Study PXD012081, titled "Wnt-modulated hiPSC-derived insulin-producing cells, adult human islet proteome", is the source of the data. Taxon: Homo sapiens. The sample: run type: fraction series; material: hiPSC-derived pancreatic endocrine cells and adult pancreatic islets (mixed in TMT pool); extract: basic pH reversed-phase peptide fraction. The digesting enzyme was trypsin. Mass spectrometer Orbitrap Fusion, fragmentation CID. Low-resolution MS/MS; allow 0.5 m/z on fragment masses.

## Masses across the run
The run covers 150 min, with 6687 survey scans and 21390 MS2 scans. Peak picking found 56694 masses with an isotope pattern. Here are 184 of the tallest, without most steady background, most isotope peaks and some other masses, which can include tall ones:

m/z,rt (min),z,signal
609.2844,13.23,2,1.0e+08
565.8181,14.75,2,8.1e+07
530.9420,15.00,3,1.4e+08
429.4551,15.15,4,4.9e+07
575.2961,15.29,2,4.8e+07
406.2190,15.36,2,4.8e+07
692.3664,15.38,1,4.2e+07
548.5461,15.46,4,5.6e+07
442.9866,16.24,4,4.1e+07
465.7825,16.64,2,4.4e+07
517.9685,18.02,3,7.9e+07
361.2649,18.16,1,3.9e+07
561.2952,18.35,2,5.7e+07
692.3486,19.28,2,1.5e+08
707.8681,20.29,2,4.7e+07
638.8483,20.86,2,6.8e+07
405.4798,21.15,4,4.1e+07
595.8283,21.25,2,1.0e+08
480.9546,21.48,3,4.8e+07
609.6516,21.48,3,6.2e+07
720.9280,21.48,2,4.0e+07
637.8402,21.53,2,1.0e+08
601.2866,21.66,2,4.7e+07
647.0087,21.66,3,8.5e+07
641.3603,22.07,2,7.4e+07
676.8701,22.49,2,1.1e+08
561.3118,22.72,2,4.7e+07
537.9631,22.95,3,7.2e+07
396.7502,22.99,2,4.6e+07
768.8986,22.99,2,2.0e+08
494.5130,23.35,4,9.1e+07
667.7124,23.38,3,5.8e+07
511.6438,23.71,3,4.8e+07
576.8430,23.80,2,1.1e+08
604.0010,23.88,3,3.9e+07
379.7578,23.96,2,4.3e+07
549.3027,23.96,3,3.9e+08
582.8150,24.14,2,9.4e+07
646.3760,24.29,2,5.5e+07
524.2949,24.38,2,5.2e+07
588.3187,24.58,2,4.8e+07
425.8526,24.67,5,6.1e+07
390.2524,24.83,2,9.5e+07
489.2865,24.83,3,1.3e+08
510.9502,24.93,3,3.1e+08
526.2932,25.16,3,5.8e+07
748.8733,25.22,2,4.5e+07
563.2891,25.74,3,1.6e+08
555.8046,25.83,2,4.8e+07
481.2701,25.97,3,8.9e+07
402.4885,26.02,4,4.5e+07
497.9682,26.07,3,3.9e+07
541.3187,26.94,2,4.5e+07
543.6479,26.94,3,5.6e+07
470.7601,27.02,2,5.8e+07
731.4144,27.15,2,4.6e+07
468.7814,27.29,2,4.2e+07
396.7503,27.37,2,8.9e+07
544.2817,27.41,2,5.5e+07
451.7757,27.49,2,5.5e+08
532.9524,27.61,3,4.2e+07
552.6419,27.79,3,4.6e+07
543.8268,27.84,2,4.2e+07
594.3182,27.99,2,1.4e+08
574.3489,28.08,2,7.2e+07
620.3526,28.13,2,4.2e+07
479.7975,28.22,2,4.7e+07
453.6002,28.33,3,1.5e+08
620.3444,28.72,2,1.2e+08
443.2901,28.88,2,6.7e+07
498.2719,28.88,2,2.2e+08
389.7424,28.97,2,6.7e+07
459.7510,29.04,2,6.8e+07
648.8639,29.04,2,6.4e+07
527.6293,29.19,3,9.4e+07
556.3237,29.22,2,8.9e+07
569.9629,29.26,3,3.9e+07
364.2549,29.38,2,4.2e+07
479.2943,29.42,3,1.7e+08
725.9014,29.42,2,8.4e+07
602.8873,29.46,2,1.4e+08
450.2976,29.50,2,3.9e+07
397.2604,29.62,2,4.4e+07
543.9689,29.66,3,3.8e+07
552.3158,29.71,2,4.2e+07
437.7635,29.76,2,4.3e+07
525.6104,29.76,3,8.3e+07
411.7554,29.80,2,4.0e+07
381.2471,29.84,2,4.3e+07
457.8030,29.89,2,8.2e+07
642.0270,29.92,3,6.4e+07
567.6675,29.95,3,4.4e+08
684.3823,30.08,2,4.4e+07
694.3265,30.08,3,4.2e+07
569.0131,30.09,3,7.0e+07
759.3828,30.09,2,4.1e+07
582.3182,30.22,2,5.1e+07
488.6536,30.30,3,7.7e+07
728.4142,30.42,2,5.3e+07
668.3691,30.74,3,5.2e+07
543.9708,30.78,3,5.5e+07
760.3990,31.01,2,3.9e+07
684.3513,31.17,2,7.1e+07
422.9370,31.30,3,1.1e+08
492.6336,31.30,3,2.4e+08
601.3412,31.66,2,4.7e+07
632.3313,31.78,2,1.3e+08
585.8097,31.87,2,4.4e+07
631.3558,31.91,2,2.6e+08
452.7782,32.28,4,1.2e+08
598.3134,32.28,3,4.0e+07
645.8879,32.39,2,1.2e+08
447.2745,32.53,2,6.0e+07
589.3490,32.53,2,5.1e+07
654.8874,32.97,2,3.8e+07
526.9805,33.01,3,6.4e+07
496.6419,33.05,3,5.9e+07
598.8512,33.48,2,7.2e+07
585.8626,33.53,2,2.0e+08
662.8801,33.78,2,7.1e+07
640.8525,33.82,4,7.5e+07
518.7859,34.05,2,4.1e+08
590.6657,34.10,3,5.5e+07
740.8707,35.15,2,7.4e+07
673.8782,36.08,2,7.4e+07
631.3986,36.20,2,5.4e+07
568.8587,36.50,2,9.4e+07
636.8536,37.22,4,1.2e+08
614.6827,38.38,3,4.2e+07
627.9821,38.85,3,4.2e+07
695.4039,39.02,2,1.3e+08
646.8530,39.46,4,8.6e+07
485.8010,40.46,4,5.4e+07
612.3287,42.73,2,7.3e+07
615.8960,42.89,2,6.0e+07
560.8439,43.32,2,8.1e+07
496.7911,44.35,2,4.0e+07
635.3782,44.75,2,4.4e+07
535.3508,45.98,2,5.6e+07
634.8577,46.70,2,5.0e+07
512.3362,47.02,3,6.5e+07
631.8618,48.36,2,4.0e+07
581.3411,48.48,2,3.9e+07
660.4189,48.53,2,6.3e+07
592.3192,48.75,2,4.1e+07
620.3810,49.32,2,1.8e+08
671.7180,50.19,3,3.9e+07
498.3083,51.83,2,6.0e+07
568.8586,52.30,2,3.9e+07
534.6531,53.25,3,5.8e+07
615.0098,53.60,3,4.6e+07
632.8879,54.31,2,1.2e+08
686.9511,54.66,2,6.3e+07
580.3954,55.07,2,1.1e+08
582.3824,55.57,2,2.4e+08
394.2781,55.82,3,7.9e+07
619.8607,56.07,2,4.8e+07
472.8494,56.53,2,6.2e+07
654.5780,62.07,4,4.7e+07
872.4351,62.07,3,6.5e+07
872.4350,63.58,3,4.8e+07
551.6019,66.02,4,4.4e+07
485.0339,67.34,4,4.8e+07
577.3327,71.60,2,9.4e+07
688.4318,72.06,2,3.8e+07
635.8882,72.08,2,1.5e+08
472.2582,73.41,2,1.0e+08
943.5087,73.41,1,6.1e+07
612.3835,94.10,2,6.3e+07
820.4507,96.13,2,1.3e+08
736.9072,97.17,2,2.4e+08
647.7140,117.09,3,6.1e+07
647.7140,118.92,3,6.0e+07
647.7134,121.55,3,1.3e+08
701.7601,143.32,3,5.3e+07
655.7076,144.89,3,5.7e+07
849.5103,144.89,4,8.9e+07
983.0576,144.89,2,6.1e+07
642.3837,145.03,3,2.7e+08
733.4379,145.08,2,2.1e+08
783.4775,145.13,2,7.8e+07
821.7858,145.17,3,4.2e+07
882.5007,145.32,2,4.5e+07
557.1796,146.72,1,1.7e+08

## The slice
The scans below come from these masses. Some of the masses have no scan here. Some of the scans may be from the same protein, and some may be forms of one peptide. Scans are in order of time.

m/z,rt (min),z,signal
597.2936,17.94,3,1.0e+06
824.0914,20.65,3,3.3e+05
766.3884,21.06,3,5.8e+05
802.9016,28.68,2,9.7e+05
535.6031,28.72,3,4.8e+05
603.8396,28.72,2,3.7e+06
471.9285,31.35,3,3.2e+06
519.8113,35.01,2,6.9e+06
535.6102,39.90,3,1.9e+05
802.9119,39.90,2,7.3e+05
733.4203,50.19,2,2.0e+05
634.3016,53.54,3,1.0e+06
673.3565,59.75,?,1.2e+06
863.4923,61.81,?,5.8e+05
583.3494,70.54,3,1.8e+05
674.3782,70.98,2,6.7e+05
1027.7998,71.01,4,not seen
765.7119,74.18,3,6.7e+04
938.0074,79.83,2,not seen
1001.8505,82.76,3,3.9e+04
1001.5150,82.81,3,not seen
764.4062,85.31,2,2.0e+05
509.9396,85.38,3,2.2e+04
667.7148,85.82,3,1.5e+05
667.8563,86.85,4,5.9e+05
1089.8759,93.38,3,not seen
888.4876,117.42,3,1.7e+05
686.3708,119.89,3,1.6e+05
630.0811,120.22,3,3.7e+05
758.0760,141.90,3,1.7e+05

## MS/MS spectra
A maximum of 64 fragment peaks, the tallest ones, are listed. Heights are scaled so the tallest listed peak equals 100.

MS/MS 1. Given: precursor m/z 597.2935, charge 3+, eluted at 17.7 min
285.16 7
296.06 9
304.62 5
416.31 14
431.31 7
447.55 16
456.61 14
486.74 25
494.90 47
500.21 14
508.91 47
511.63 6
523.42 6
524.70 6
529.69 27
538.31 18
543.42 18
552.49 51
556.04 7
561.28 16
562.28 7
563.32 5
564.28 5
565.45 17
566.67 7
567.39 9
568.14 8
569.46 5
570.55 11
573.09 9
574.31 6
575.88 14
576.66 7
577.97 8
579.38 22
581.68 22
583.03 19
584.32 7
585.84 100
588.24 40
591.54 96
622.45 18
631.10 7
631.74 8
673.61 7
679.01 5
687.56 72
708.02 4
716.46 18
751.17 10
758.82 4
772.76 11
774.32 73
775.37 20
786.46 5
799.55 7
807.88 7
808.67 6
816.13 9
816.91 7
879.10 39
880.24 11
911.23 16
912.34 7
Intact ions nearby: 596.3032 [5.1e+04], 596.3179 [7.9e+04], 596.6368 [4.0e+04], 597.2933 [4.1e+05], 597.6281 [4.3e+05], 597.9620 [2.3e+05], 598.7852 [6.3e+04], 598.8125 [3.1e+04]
Peptide call: [+229.1629]-SNC[+57.0215]C[+57.0215]QHSSALGLAR, 99%
Source protein: Colipase (CLPS, P04118)
Peak identities: 416.31: y4+; 431.31: b2+; 456.61: y9++; 508.91: b6++; 543.42: b7-H2O++; 552.49: b7++; 591.54: precursor-H2O+++; 622.45: b9-H2O++; 631.74: b9++; 687.56: y7+; 716.46: b11++; 751.17: b4+; 772.76: b12++; 774.32: y8+; 775.37: y8+ 13C

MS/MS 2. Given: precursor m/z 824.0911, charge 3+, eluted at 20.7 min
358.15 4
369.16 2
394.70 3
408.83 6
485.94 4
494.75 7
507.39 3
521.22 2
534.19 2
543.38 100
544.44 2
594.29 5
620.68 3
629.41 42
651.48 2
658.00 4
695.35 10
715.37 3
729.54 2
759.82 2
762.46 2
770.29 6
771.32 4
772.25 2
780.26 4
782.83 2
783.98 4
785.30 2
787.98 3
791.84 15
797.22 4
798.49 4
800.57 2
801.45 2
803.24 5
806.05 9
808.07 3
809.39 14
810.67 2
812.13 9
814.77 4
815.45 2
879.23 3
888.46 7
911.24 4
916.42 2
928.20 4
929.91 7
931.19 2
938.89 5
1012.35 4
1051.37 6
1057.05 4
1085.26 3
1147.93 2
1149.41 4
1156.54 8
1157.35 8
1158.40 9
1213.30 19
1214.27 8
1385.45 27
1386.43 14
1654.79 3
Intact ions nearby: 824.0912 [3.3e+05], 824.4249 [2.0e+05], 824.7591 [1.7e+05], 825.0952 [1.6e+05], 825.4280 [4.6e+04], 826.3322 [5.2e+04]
Peptide call: [+229.1629]-QK[+229.1629]TPGN[+0.9840]GDGGSTSETPQPPR, 98%
Source protein: Mortality factor 4-like protein 1 (MORF4L1, Q9UBU8)
Peak identities: 358.15: b1+; 369.16: y3+; 408.83: b3++; 485.94: b5++; 543.38: b6++; 594.29: y5+; 629.41: b8++; 658.00: b9++; 695.35: y6+; 715.37: b2+; 770.29: y16-H2O++; 798.49: b3-H2O+; 888.46: b14++; 929.91: b15-H2O++; 938.89: b15++; 1012.35: y9+; 1057.05: y19++; 1156.54: y11+; 1385.45: y14+; 1386.43: y14+ 13C; 1654.79: y17+

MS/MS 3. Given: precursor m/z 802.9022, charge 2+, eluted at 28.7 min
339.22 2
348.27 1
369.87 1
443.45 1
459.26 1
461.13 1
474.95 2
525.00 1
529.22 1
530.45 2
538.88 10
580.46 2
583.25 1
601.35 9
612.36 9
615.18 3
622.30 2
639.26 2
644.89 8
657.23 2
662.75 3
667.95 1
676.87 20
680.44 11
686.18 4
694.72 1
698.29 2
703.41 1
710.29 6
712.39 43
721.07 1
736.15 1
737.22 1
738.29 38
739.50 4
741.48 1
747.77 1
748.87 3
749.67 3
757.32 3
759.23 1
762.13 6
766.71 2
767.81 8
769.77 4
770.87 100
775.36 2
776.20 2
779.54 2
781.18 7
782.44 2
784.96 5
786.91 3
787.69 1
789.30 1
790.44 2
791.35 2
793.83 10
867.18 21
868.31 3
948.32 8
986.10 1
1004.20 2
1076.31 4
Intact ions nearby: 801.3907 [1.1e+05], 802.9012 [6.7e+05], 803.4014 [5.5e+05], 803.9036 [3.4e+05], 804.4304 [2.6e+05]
Peptide call: [+229.1629]-AAASAHPLQM[+15.9949]EAY, 99%
Source protein: Isoform 6 of Transcription factor 7-like 2 (TCF7L2, Q9NQB0-6) (or a close relative)
Peak identities: 538.88: b9++; 601.35: b5+; 612.36: b10++; 657.23: y5+; 676.87: b11++; 710.29: a6+; 712.39: b12++; 738.29: b6+; 793.83: precursor-H2O++; 867.18: y7+; 868.31: y7+ 13C; 948.32: b8+; 1076.31: b9+

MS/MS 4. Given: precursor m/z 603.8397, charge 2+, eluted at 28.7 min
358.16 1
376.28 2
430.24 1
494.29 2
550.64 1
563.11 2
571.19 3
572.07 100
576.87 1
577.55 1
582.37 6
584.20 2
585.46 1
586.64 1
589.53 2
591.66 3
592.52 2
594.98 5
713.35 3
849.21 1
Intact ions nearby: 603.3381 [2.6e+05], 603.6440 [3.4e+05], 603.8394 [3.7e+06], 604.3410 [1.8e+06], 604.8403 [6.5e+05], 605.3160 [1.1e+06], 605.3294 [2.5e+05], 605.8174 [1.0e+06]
Peptide call: [+229.1629]-QLLETM[+15.9949]AR, 90%
Source protein: Oxysterol-binding protein-related protein 1 (OSBPL1A, Q9BXW6)
Peak identities: 376.28: y3-NH3+; 494.29: y4+; 594.98: precursor-H2O++; 713.35: b4+

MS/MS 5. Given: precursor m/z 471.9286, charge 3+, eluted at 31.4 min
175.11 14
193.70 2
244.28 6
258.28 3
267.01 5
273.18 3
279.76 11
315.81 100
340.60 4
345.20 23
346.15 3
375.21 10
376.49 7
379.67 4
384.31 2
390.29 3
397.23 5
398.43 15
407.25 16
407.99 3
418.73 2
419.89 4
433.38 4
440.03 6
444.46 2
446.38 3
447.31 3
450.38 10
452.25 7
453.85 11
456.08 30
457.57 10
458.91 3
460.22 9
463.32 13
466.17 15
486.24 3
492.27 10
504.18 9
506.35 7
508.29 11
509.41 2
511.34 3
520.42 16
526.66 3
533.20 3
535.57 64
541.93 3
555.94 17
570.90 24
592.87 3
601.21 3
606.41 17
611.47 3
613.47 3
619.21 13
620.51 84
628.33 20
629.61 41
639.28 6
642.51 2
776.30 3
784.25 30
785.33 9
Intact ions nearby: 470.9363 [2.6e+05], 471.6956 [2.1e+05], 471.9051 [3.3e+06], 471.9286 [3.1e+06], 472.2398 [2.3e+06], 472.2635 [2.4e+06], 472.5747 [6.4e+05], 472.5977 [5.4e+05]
Peptide call: [+229.1629]-REDYLYAVR, 99%
Source protein: NADH dehydrogenase [ubiquinone] 1 subunit C2 (NDUFC2, O95298) (or a close relative)
Peak identities: 175.11: y1+; 315.81: b3++; 345.20: y3+; 397.23: b4++; 450.38: y7++; 453.85: b5++; 466.17: precursor-H2O+++; 508.29: y4+; 509.41: y4+ 13C; 535.57: b6++; 570.90: b7++; 620.51: b8++; 784.25: y6+; 785.33: y6+ 13C

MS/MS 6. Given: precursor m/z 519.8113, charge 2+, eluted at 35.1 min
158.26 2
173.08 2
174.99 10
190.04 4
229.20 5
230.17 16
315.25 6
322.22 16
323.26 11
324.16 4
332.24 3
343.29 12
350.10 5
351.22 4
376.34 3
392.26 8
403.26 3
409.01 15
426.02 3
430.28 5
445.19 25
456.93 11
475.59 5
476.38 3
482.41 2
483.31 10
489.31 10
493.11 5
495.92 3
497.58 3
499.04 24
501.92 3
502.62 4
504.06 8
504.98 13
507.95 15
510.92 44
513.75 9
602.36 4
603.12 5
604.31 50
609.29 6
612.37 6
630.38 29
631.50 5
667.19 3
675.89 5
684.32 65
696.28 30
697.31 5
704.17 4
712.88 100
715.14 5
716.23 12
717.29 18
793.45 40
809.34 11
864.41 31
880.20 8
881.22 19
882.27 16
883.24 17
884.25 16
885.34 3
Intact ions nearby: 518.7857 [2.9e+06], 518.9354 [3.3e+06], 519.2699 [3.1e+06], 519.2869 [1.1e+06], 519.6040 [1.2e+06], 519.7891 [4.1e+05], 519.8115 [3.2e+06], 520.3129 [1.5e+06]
Peptide call: [+229.1629]-ISSIYAR, 55%
Source protein: Structural maintenance of chromosomes protein 1A (SMC1A, Q14683), if the peptide is right
Peak identities: 174.99: y1+; 315.25: a1+; 343.29: b1+; 430.28: b2+; 489.31: a3+; 510.92: precursor-H2O++; 602.36: a4+; 609.29: y5+; 612.37: b4-H2O+; 630.38: b4+; 631.50: b4+ 13C; 696.28: y6+; 697.31: y6+ 13C; 793.45: b5+; 864.41: b6+

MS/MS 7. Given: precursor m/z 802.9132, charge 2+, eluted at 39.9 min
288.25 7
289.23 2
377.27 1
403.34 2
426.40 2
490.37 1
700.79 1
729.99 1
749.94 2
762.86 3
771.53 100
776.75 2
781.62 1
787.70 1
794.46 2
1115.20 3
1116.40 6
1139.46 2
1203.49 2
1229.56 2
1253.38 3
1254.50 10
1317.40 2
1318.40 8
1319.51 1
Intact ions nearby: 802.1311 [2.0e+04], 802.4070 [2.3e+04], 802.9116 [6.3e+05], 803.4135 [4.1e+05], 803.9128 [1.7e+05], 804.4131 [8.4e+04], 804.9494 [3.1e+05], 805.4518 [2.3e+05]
Peptide call: [+229.1629]-M[+15.9949]LPQAATEDDIR, 90%
Source protein: RNA-binding protein 10 (RBM10, P98175)
Peak identities: 288.25: y2+; 377.27: b1+; 403.34: y3+; 490.37: b2+

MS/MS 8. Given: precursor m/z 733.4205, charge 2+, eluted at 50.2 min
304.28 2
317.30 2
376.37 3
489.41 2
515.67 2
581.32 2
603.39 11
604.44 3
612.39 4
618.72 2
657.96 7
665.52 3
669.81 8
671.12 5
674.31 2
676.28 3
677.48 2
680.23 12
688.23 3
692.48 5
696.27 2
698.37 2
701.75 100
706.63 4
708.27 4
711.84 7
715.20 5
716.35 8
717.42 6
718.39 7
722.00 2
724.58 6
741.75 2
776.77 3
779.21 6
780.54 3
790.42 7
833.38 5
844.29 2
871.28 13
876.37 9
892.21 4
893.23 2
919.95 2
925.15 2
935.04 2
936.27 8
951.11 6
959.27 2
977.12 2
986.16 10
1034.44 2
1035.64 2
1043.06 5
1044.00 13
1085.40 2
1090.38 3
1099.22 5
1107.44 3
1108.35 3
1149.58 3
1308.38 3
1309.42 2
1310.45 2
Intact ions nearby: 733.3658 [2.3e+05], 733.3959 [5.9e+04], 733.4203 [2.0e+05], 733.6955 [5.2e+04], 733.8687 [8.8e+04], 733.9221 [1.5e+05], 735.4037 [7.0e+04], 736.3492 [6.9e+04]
Peptide call: [+229.1629]-SPM[+15.9949]DLSTIK[+229.1629], 90%
Source protein: Histone acetyltransferase p300 (EP300, Q09472)
Peak identities: 376.37: y1+; 489.41: y2+; 676.28: b4+; 724.58: precursor-H2O++; 790.42: y5+; 876.37: b6+; 1034.44: y7-H2O+; 1090.38: b8+; 1149.58: y8+

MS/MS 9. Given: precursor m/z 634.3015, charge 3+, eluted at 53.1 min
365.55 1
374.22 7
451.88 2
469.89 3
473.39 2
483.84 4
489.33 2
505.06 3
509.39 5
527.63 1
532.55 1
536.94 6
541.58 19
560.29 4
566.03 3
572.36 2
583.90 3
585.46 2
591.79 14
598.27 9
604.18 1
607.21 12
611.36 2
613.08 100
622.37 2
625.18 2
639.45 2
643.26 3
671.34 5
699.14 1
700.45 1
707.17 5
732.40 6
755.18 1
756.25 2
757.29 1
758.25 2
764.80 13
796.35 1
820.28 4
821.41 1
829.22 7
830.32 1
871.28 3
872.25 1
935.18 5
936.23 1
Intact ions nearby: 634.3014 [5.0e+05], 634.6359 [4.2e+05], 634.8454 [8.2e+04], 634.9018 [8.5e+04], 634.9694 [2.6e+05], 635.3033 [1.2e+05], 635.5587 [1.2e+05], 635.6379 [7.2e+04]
Peptide call: [+229.1629]-YM[+15.9949]AFAHDLM[+15.9949]ADAQR, 99%
Source protein: Arylsulfatase A (ARSA, P15289)
Peak identities: 374.22: y3+; 483.84: b6++; 541.58: b7++; 560.29: y5+; 598.27: b8++; 671.34: b9++; 707.17: y6+; 758.25: b4+; 764.80: b11++; 820.28: y7+; 821.41: y7+ 13C; 829.22: b5+; 830.32: b5+ 13C; 935.18: y8+; 936.23: y8+ 13C

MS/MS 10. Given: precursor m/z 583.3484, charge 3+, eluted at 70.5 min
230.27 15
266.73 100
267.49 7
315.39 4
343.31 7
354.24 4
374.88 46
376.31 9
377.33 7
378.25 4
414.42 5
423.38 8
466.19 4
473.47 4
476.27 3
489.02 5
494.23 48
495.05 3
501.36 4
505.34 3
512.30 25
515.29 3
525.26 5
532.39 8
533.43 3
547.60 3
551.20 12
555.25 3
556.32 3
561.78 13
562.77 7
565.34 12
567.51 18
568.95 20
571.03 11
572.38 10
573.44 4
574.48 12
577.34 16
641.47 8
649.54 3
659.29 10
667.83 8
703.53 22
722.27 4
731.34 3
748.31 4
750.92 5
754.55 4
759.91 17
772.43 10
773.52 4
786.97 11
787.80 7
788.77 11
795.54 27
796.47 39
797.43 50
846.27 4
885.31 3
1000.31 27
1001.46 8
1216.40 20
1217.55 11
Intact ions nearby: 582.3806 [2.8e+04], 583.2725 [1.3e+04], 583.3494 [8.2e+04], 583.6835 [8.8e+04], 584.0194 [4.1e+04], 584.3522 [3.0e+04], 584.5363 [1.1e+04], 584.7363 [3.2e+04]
Peptide call: [+229.1629]-LASASLLDTDK[+229.1629]R, 99%
Source protein: Protein AATF (AATF, Q9NY61)
Peak identities: 266.73: y2++; 374.88: y4++; 515.29: y2-NH3+; 532.39: y2+; 533.43: y2+ 13C; 551.20: b9++; 572.38: b4+; 573.44: b4+ 13C; 577.34: precursor-H2O+++; 659.29: b5+; 667.83: y10++; 703.53: y11++; 731.34: y4-NH3+; 748.31: y4+; 772.43: b6+; 773.52: b6+ 13C; 846.27: y5-NH3+; 885.31: b7+; 1000.31: b8+; 1001.46: b8+ 13C; 1216.40: b10+; 1217.55: b10+ 13C

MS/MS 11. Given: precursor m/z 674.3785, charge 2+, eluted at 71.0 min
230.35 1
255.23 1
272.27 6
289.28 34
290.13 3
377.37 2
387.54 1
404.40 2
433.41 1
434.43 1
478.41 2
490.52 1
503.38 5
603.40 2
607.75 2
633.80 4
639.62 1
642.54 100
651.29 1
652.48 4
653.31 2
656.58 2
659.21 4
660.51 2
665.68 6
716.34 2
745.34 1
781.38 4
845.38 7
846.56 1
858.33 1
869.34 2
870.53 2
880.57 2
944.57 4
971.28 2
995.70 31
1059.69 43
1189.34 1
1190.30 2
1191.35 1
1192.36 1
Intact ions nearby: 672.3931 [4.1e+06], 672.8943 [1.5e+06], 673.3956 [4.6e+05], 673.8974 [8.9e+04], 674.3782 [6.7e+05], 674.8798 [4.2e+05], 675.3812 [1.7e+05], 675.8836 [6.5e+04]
Peptide call: [+229.1629]-M[+15.9949]ILLEVN[+0.9840]NR, 98%
Source protein: Actin-related protein 2/3 complex subunit 2 (ARPC2, O15144)
Peak identities: 272.27: y2-NH3+; 289.28: y2+; 377.37: b1+; 503.38: y4+; 603.40: b3+; 665.68: precursor-H2O++; 845.38: b5+; 846.56: b5+ 13C; 944.57: b6+; 1059.69: b7+

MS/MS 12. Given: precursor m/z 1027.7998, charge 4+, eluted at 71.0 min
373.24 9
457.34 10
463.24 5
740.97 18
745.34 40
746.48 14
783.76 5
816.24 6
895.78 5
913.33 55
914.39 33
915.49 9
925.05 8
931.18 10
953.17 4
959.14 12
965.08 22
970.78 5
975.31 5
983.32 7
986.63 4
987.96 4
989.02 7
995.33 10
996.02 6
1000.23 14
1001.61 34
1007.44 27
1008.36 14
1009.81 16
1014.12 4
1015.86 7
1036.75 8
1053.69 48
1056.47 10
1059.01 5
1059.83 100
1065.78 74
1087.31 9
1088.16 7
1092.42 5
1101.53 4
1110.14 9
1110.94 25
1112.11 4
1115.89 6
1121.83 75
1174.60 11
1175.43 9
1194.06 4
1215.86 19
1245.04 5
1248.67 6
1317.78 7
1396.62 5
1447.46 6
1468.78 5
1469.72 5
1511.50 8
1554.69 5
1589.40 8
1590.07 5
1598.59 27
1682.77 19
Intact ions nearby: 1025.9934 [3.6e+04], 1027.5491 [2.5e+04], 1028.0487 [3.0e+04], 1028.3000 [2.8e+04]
Peptide call: [+229.1629]-STELK[+229.1629]TEIK[+229.1629]EEEDQPSTSATQSSPAPGQSK[+229.1629] with an M+1 precursor, 45%; [+229.1629]-STELK[+229.1629]TEIK[+229.1629]EEEDQ[+0.9840]PSTSATQSSPAPGQSK[+229.1629], 35%; [+229.1629]-STELK[+229.1629]TEIK[+229.1629]EEEDQPSTSATQ[+0.9840]SSPAPGQSK[+229.1629], 5%
A deamidated peptide is hard to tell from a heavier isotope of the unmodified one.
Source protein: Histone acetyltransferase p300 (EP300, Q09472)
Peak identities (best match): 373.24: y5++; 457.34: y7++; 463.24: y2+; 745.34: y5+; 746.48: y5+ 13C; 816.24: y6+; 913.33: y7+; 914.39: y7+ 13C; 931.18: b19+++; 965.08: b20+++; 983.32: y8-NH3+; 1000.23: y8+; 1001.61: y18++ or b21-H2O+++; 1007.44: b21+++; 1036.75: b22+++; 1065.78: b23+++; 1087.31: y9+; 1088.16: y9+ 13C; 1110.94: b13++; 1121.83: b25+++ or y20-H2O++; 1174.60: b14++; 1215.86: b28+++ or y10+

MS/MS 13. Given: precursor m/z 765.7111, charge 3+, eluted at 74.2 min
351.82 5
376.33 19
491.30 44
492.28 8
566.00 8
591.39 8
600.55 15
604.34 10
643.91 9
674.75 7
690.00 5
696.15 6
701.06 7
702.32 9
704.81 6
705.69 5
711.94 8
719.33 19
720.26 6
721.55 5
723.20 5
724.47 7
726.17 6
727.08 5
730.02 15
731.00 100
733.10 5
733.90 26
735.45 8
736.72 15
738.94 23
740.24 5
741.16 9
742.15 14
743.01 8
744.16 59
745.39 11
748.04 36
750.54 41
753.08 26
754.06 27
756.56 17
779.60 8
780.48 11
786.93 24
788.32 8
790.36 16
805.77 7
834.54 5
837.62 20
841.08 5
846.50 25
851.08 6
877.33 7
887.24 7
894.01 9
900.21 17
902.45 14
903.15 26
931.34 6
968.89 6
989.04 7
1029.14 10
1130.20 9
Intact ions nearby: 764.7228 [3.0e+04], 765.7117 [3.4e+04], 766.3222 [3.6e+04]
Peptide call: [+229.1629]-C[+57.0215]YAYIETSSNSADIDK[+229.1629], 99%
Source protein: Zinc finger ZZ-type and EF-hand domain-containing protein 1 (ZZEF1, O43149)
Peak identities: 376.33: y1+; 491.30: y2+; 492.28: y2+ 13C; 604.34: y3+; 643.91: b9-H2O++; 702.32: y4-NH3+; 719.33: y4+; 720.26: y4+ 13C; 744.16: b11-H2O++; 790.36: y5+; 846.50: b13++; 877.33: y6+; 894.01: b14-H2O++; 900.21: b5+; 903.15: b14++

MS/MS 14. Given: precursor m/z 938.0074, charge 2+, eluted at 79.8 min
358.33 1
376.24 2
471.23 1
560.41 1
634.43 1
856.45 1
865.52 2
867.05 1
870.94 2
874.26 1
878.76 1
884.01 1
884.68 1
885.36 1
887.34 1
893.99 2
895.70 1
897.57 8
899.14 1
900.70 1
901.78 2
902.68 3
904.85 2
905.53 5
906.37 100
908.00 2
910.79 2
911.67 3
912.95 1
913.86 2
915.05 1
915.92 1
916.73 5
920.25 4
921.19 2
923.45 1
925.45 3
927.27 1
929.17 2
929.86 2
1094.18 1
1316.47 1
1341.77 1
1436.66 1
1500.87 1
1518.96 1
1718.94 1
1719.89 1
Peptide call: [+229.1629]-QLYM[+15.9949]NYQEALK[+229.1629], 90%
Source protein: Ras-associated and pleckstrin homology domains-containing protein 1 (RAPH1, Q70E73)
Peak identities: 929.86: precursor-NH3++

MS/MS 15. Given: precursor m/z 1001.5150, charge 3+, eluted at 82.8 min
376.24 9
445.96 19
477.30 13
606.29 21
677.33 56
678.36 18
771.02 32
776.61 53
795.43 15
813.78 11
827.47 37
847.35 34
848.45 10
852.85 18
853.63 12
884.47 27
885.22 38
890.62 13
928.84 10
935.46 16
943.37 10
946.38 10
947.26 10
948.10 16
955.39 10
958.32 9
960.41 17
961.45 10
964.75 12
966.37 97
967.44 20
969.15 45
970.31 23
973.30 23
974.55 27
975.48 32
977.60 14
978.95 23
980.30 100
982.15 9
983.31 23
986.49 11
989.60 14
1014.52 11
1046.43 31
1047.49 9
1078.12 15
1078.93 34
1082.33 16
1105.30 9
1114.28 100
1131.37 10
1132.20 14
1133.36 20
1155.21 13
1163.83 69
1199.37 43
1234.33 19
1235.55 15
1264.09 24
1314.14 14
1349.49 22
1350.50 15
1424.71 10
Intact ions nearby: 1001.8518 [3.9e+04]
Peptide call: [+229.1629]-TK[+229.1629]SDM[+15.9949]MEENIDTSAQAVAETK[+229.1629], 50%; [+229.1629]-TK[+229.1629]SDMM[+15.9949]EENIDTSAQAVAETK[+229.1629], 45%
Same sequence; the site is what is uncertain.
Source protein: High mobility group nucleosome-binding domain-containing protein 5 (HMGN5, P82970)
Peak identities (best match): 376.24: y1+; 445.96: b4++; 477.30: y2+; 606.29: y3+; 677.33: y4+; 678.36: y4+ 13C; 771.02: b9++; 776.61: y5+; 827.47: b10++; 847.35: y6+; 848.45: y6+ 13C; 885.22: b11++; 890.62: b4+; 935.46: b12++; 975.48: y7+; 978.95: b13++; 983.31: y16++; 1014.52: b14++; 1046.43: y8+; 1047.49: y8+ 13C; 1078.93: b15++; 1114.28: y18++ or b16++; 1133.36: y9+; 1163.83: b17++; 1199.37: b18++; 1314.14: b20++; 1349.49: y11+; 1350.50: y11+ 13C

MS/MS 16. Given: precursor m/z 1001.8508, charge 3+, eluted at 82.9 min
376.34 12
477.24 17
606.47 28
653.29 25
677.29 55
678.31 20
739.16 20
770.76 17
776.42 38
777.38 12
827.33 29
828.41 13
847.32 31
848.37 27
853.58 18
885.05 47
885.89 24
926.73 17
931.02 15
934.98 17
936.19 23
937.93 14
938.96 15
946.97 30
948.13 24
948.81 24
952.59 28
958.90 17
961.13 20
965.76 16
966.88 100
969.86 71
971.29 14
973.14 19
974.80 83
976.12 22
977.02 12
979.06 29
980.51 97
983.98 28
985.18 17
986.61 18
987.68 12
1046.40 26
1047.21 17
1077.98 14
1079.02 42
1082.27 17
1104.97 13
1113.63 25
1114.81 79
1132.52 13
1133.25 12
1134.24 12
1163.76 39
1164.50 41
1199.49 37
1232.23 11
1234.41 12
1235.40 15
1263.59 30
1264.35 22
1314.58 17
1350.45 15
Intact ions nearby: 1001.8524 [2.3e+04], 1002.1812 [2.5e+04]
Peptide call: [+229.1629]-TK[+229.1629]SDM[+15.9949]MEENIDTSAQAVAETK[+229.1629] with an M+1 precursor, 50%; [+229.1629]-TK[+229.1629]SDMM[+15.9949]EENIDTSAQAVAETK[+229.1629] with an M+1 precursor, 45%
Same sequence; the site is what is uncertain.
Source protein: High mobility group nucleosome-binding domain-containing protein 5 (HMGN5, P82970)
Peak identities (best match): 376.34: y1+; 477.24: y2+; 606.47: y3+; 677.29: y4+; 678.31: y4+ 13C; 770.76: b9++; 776.42: y5+; 777.38: y5+ 13C; 827.33: b10++; 847.32: y6+; 853.58: y14++; 885.05: b11++; 969.86: b13-H2O++; 979.06: b13++; 1046.40: y8+; 1047.21: y8+ 13C; 1114.81: y18++; 1163.76: b17++; 1199.49: b18++; 1234.41: y10+; 1263.59: b19++; 1314.58: b20++

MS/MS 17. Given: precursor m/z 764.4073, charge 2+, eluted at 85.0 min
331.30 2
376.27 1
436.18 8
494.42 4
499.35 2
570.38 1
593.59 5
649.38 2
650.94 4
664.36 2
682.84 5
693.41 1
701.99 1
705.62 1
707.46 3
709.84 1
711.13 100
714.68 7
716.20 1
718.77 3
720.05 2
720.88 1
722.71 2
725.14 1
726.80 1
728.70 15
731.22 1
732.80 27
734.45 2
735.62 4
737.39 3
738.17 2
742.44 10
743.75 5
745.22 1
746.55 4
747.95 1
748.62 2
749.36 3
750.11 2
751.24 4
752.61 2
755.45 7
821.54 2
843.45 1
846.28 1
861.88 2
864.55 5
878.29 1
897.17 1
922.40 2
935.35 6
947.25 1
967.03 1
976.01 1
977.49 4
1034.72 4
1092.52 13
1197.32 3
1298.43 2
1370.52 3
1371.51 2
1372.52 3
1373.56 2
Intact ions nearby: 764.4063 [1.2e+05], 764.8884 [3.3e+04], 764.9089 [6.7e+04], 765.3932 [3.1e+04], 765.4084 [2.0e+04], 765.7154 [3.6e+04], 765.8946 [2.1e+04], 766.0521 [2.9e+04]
Peptide call: [+229.1629]-TYVGTLLDC[+57.0215]TR, 99%
Source protein: Zinc finger protein 609 (ZNF609, O15014)
Peak identities: 436.18: y3+; 494.42: b2+; 751.24: b5+; 755.45: precursor-H2O++; 864.55: b6+; 935.35: y8+; 977.49: b7+; 1092.52: b8+

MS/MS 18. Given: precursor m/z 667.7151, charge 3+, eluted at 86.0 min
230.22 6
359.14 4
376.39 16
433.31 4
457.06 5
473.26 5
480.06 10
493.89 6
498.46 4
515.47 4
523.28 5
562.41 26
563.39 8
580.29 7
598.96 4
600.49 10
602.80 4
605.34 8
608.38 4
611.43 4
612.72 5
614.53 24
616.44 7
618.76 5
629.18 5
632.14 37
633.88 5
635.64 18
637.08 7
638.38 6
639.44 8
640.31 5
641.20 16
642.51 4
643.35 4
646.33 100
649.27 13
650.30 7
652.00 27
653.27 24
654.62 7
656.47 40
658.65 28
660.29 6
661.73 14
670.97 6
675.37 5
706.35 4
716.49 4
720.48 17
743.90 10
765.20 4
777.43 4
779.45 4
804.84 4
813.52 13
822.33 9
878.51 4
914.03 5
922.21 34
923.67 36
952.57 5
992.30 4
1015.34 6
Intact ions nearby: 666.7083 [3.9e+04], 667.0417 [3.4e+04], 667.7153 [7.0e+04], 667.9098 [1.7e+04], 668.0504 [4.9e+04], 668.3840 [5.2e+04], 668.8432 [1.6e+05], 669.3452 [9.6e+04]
Peptide call: [+229.1629]-ERPPNYPGSLVWK[+229.1629], 99%
Source protein: Sacsin (SACS, Q9NZJ4)
Peak identities: 376.39: y1+; 493.89: b6++; 515.47: b2+; 562.41: y2+; 563.39: y2+ 13C; 614.53: b9++; 670.97: b10++; 720.48: b11++; 743.90: y11++; 822.33: y12++

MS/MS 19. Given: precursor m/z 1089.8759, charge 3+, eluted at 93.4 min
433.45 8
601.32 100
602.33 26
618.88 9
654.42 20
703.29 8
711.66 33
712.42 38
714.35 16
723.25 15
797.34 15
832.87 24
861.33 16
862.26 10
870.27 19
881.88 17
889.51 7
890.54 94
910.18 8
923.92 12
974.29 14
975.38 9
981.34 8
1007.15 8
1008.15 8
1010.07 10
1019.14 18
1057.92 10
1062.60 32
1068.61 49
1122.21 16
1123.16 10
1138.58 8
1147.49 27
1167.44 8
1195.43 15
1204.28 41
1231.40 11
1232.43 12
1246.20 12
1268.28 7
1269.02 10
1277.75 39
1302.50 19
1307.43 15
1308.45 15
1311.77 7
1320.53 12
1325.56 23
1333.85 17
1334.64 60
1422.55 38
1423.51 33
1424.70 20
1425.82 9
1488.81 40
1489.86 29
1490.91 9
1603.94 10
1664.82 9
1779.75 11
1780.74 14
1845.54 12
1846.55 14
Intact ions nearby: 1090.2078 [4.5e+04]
Peptide call: not identified

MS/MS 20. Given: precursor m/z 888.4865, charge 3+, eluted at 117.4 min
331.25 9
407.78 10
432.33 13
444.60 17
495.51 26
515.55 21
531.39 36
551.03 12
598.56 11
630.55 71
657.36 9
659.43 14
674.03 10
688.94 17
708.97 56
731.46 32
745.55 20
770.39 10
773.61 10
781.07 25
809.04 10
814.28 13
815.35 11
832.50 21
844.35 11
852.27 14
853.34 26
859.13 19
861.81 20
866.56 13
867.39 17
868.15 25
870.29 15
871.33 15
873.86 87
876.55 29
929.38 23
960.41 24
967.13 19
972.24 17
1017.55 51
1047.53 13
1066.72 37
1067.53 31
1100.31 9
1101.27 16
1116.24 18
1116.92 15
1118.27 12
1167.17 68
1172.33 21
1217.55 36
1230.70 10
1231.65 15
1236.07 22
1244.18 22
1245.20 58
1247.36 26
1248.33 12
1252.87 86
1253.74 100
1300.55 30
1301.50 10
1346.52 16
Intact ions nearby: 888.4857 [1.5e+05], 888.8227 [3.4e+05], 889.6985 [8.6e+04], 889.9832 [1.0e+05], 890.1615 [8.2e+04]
Peptide call: [+229.1629]-TTVVTTQSAEVGAAETTLTELRR, 99%
Source protein: Keratin, type I cytoskeletal 18 (KRT18, P05783) (or a close relative)
Peak identities: 331.25: y2+ or b1+; 432.33: b2+; 495.51: y8++; 531.39: b3+; 630.55: b4+; 657.36: y5-NH3+; 659.43: y12++; 674.03: b11++; 708.97: y13++; 731.46: b5+; 770.39: y6-NH3+; 773.61: y14++ or b14++; 809.04: y15++; 832.50: b6+; 960.41: b7+; 967.13: y18++; 1017.55: y19++; 1047.53: b8+; 1116.92: y21++; 1167.17: y22++ or b21++; 1230.70: b10-NH3+; 1245.20: b22++

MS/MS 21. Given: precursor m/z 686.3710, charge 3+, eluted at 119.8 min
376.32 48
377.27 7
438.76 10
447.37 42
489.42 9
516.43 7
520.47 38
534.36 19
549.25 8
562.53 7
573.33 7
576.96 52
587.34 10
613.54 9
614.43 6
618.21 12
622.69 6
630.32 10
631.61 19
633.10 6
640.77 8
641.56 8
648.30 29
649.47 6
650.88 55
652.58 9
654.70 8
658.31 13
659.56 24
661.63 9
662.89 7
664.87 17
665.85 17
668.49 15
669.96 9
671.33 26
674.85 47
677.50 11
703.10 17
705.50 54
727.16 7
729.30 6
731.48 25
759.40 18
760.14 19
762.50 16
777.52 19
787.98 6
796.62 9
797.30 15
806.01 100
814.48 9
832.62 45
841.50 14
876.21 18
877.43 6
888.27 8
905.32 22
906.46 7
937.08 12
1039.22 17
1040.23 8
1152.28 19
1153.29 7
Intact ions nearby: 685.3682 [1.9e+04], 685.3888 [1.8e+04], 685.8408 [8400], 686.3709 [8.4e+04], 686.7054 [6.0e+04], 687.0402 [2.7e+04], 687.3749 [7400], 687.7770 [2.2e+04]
Peptide call: [+229.1629]-ISEGLM[+15.9949]YLQENSAK[+229.1629], 99%
Source protein: Glypican-2 (GPC2, Q8N158)
Peak identities: 376.32: y1+; 377.27: y1+ 13C; 447.37: y2+; 520.47: b7++; 534.36: y3+; 576.96: b8++; 630.32: y4-H2O+; 640.77: b9++; 648.30: y4+; 649.47: y4+ 13C; 664.87: y9++; 705.50: b10++; 729.30: b5+; 759.40: y5-H2O+; 762.50: b11++; 777.52: y5+; 806.01: b12++; 814.48: y12++; 832.62: b13-H2O++; 841.50: b13++; 876.21: b6+; 905.32: y6+; 906.46: y6+ 13C

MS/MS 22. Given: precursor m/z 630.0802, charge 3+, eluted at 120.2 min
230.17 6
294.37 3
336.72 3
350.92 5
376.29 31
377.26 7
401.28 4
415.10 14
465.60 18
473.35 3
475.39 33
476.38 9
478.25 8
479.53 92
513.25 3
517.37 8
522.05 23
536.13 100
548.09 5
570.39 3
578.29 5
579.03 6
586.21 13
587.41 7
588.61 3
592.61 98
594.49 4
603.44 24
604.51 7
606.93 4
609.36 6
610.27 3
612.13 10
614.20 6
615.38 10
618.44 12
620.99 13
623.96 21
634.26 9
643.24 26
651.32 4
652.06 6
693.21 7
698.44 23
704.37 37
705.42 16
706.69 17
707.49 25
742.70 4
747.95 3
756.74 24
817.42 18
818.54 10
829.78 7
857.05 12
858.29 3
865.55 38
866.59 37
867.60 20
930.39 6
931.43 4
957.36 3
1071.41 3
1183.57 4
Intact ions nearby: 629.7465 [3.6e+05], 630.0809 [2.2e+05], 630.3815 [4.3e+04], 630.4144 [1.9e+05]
Peptide call: [+229.1629]-K[+229.1629]IQEILTQVK[+229.1629] with an M+1 precursor, 90%; [+229.1629]-K[+229.1629]IEFVLNLPK[+229.1629], 5%
More than one peptide fits the precursor and some of the fragments.
Source protein: Insulin-like growth factor 2 mRNA-binding protein 3 (IGF2BP3, O00425)
Peak identities (best match): 294.37: b1++; 350.92: b2++; 376.29: y1+; 377.26: y1+ 13C; 415.10: b3++; 475.39: y2+; 476.38: y2+ 13C; 479.53: b4++; 536.13: b5++; 592.61: b6++; 594.49: y8++; 603.44: y3+; 604.51: y3+ 13C; 623.96: precursor-H2O+++; 643.24: b7++; 698.44: b8-NH3++ or b8-H2O++; 704.37: y4+; 705.42: y4+ 13C; 756.74: b9++; 817.42: y5+; 818.54: y5+ 13C

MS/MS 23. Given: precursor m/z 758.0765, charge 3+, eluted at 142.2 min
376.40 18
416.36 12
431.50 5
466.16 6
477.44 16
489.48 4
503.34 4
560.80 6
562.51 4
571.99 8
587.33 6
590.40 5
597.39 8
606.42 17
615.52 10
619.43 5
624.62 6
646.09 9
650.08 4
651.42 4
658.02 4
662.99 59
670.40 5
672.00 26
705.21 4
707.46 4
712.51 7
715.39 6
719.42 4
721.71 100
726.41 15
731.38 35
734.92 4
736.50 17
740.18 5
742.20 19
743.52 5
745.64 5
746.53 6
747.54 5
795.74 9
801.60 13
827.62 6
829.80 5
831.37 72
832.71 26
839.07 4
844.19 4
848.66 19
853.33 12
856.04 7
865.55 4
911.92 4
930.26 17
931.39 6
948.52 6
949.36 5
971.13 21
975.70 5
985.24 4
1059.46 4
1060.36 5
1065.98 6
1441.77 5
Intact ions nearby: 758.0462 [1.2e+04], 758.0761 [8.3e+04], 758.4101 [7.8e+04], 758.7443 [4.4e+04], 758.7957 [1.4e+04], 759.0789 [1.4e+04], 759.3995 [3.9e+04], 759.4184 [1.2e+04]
Peptide call: [+229.1629]-HNLFAAGDSSIVPDGWK[+229.1629], 99%
Source protein: Zinc finger ZZ-type and EF-hand domain-containing protein 1 (ZZEF1, O43149)
Peak identities: 376.40: y1+; 416.36: y5++; 571.99: b9++; 606.42: b10-H2O++; 615.52: b10++; 619.43: y3+; 662.99: b11-H2O++; 672.00: b11++; 721.71: b12++; 731.38: y12++; 827.62: b14++; 831.37: y5+; 856.04: b15++; 930.26: y6+; 931.39: y6+ 13C; 1441.77: b12+

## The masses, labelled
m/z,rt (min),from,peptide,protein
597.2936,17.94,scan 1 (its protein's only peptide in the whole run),[+229.1629]-SNC[+57.0215]C[+57.0215]QHSSALGLAR,CLPS (rests on one peptide)
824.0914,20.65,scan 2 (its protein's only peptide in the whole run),[+229.1629]-QK[+229.1629]TPGN[+0.9840]GDGGSTSETPQPPR,MORF4L1 (rests on one peptide)
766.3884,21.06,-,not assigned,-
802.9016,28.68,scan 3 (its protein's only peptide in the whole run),[+229.1629]-AAASAHPLQM[+15.9949]EAY,TCF7L2 (or a close relative) (rests on one peptide)
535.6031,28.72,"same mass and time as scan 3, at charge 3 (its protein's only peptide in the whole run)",[+229.1629]-AAASAHPLQM[+15.9949]EAY,TCF7L2 (or a close relative) (rests on one peptide)
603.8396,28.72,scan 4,[+229.1629]-QLLETM[+15.9949]AR,OSBPL1A
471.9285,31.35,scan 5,[+229.1629]-REDYLYAVR,NDUFC2 (or a close relative)
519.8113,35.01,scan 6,[+229.1629]-ISSIYAR (uncertain),"SMC1A, if the peptide is right"
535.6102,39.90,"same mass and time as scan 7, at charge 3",[+229.1629]-M[+15.9949]LPQAATEDDIR,RBM10
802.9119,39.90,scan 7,[+229.1629]-M[+15.9949]LPQAATEDDIR,RBM10
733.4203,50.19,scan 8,[+229.1629]-SPM[+15.9949]DLSTIK[+229.1629],EP300
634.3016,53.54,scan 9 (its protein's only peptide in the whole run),[+229.1629]-YM[+15.9949]AFAHDLM[+15.9949]ADAQR,ARSA (rests on one peptide)
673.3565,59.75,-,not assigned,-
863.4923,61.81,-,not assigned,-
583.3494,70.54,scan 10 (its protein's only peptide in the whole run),[+229.1629]-LASASLLDTDK[+229.1629]R,AATF (rests on one peptide)
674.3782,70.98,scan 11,[+229.1629]-M[+15.9949]ILLEVN[+0.9840]NR,ARPC2
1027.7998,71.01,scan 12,[+229.1629]-STELK[+229.1629]TEIK[+229.1629]EEEDQPSTSATQSSPAPGQSK[+229.1629] with an M+1 precursor (uncertain),EP300
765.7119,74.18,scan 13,[+229.1629]-C[+57.0215]YAYIETSSNSADIDK[+229.1629],ZZEF1
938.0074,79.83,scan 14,[+229.1629]-QLYM[+15.9949]NYQEALK[+229.1629],RAPH1
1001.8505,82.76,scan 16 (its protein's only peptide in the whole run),[+229.1629]-TK[+229.1629]SDM[+15.9949]MEENIDTSAQAVAETK[+229.1629] with an M+1 precursor (site uncertain),HMGN5 (rests on one peptide)
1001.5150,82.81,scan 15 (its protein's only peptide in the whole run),[+229.1629]-TK[+229.1629]SDM[+15.9949]MEENIDTSAQAVAETK[+229.1629] (site uncertain),HMGN5 (rests on one peptide)
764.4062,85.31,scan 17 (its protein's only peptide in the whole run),[+229.1629]-TYVGTLLDC[+57.0215]TR,ZNF609 (rests on one peptide)
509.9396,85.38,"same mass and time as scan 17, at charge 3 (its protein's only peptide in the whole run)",[+229.1629]-TYVGTLLDC[+57.0215]TR,ZNF609 (rests on one peptide)
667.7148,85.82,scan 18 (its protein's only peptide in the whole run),[+229.1629]-ERPPNYPGSLVWK[+229.1629],SACS (rests on one peptide)
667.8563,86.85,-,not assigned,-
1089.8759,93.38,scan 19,not assigned,-
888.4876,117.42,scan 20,[+229.1629]-TTVVTTQSAEVGAAETTLTELRR,KRT18 (or a close relative)
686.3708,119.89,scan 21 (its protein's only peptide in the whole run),[+229.1629]-ISEGLM[+15.9949]YLQENSAK[+229.1629],GPC2 (rests on one peptide)
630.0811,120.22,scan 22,[+229.1629]-K[+229.1629]IQEILTQVK[+229.1629] with an M+1 precursor,IGF2BP3
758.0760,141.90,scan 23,[+229.1629]-HNLFAAGDSSIVPDGWK[+229.1629],ZZEF1

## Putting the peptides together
- Scans 8 and 12: 2 peptides of Histone acetyltransferase p300 (EP300, Q09472). These scans cover residues 1016-1045 and 1095-1103 of its 2414 residues.
- Scans 13 and 23: 2 peptides of Zinc finger ZZ-type and EF-hand domain-containing protein 1 (ZZEF1, O43149). These scans cover residues 252-267 and 2164-2180 of its 2961 residues.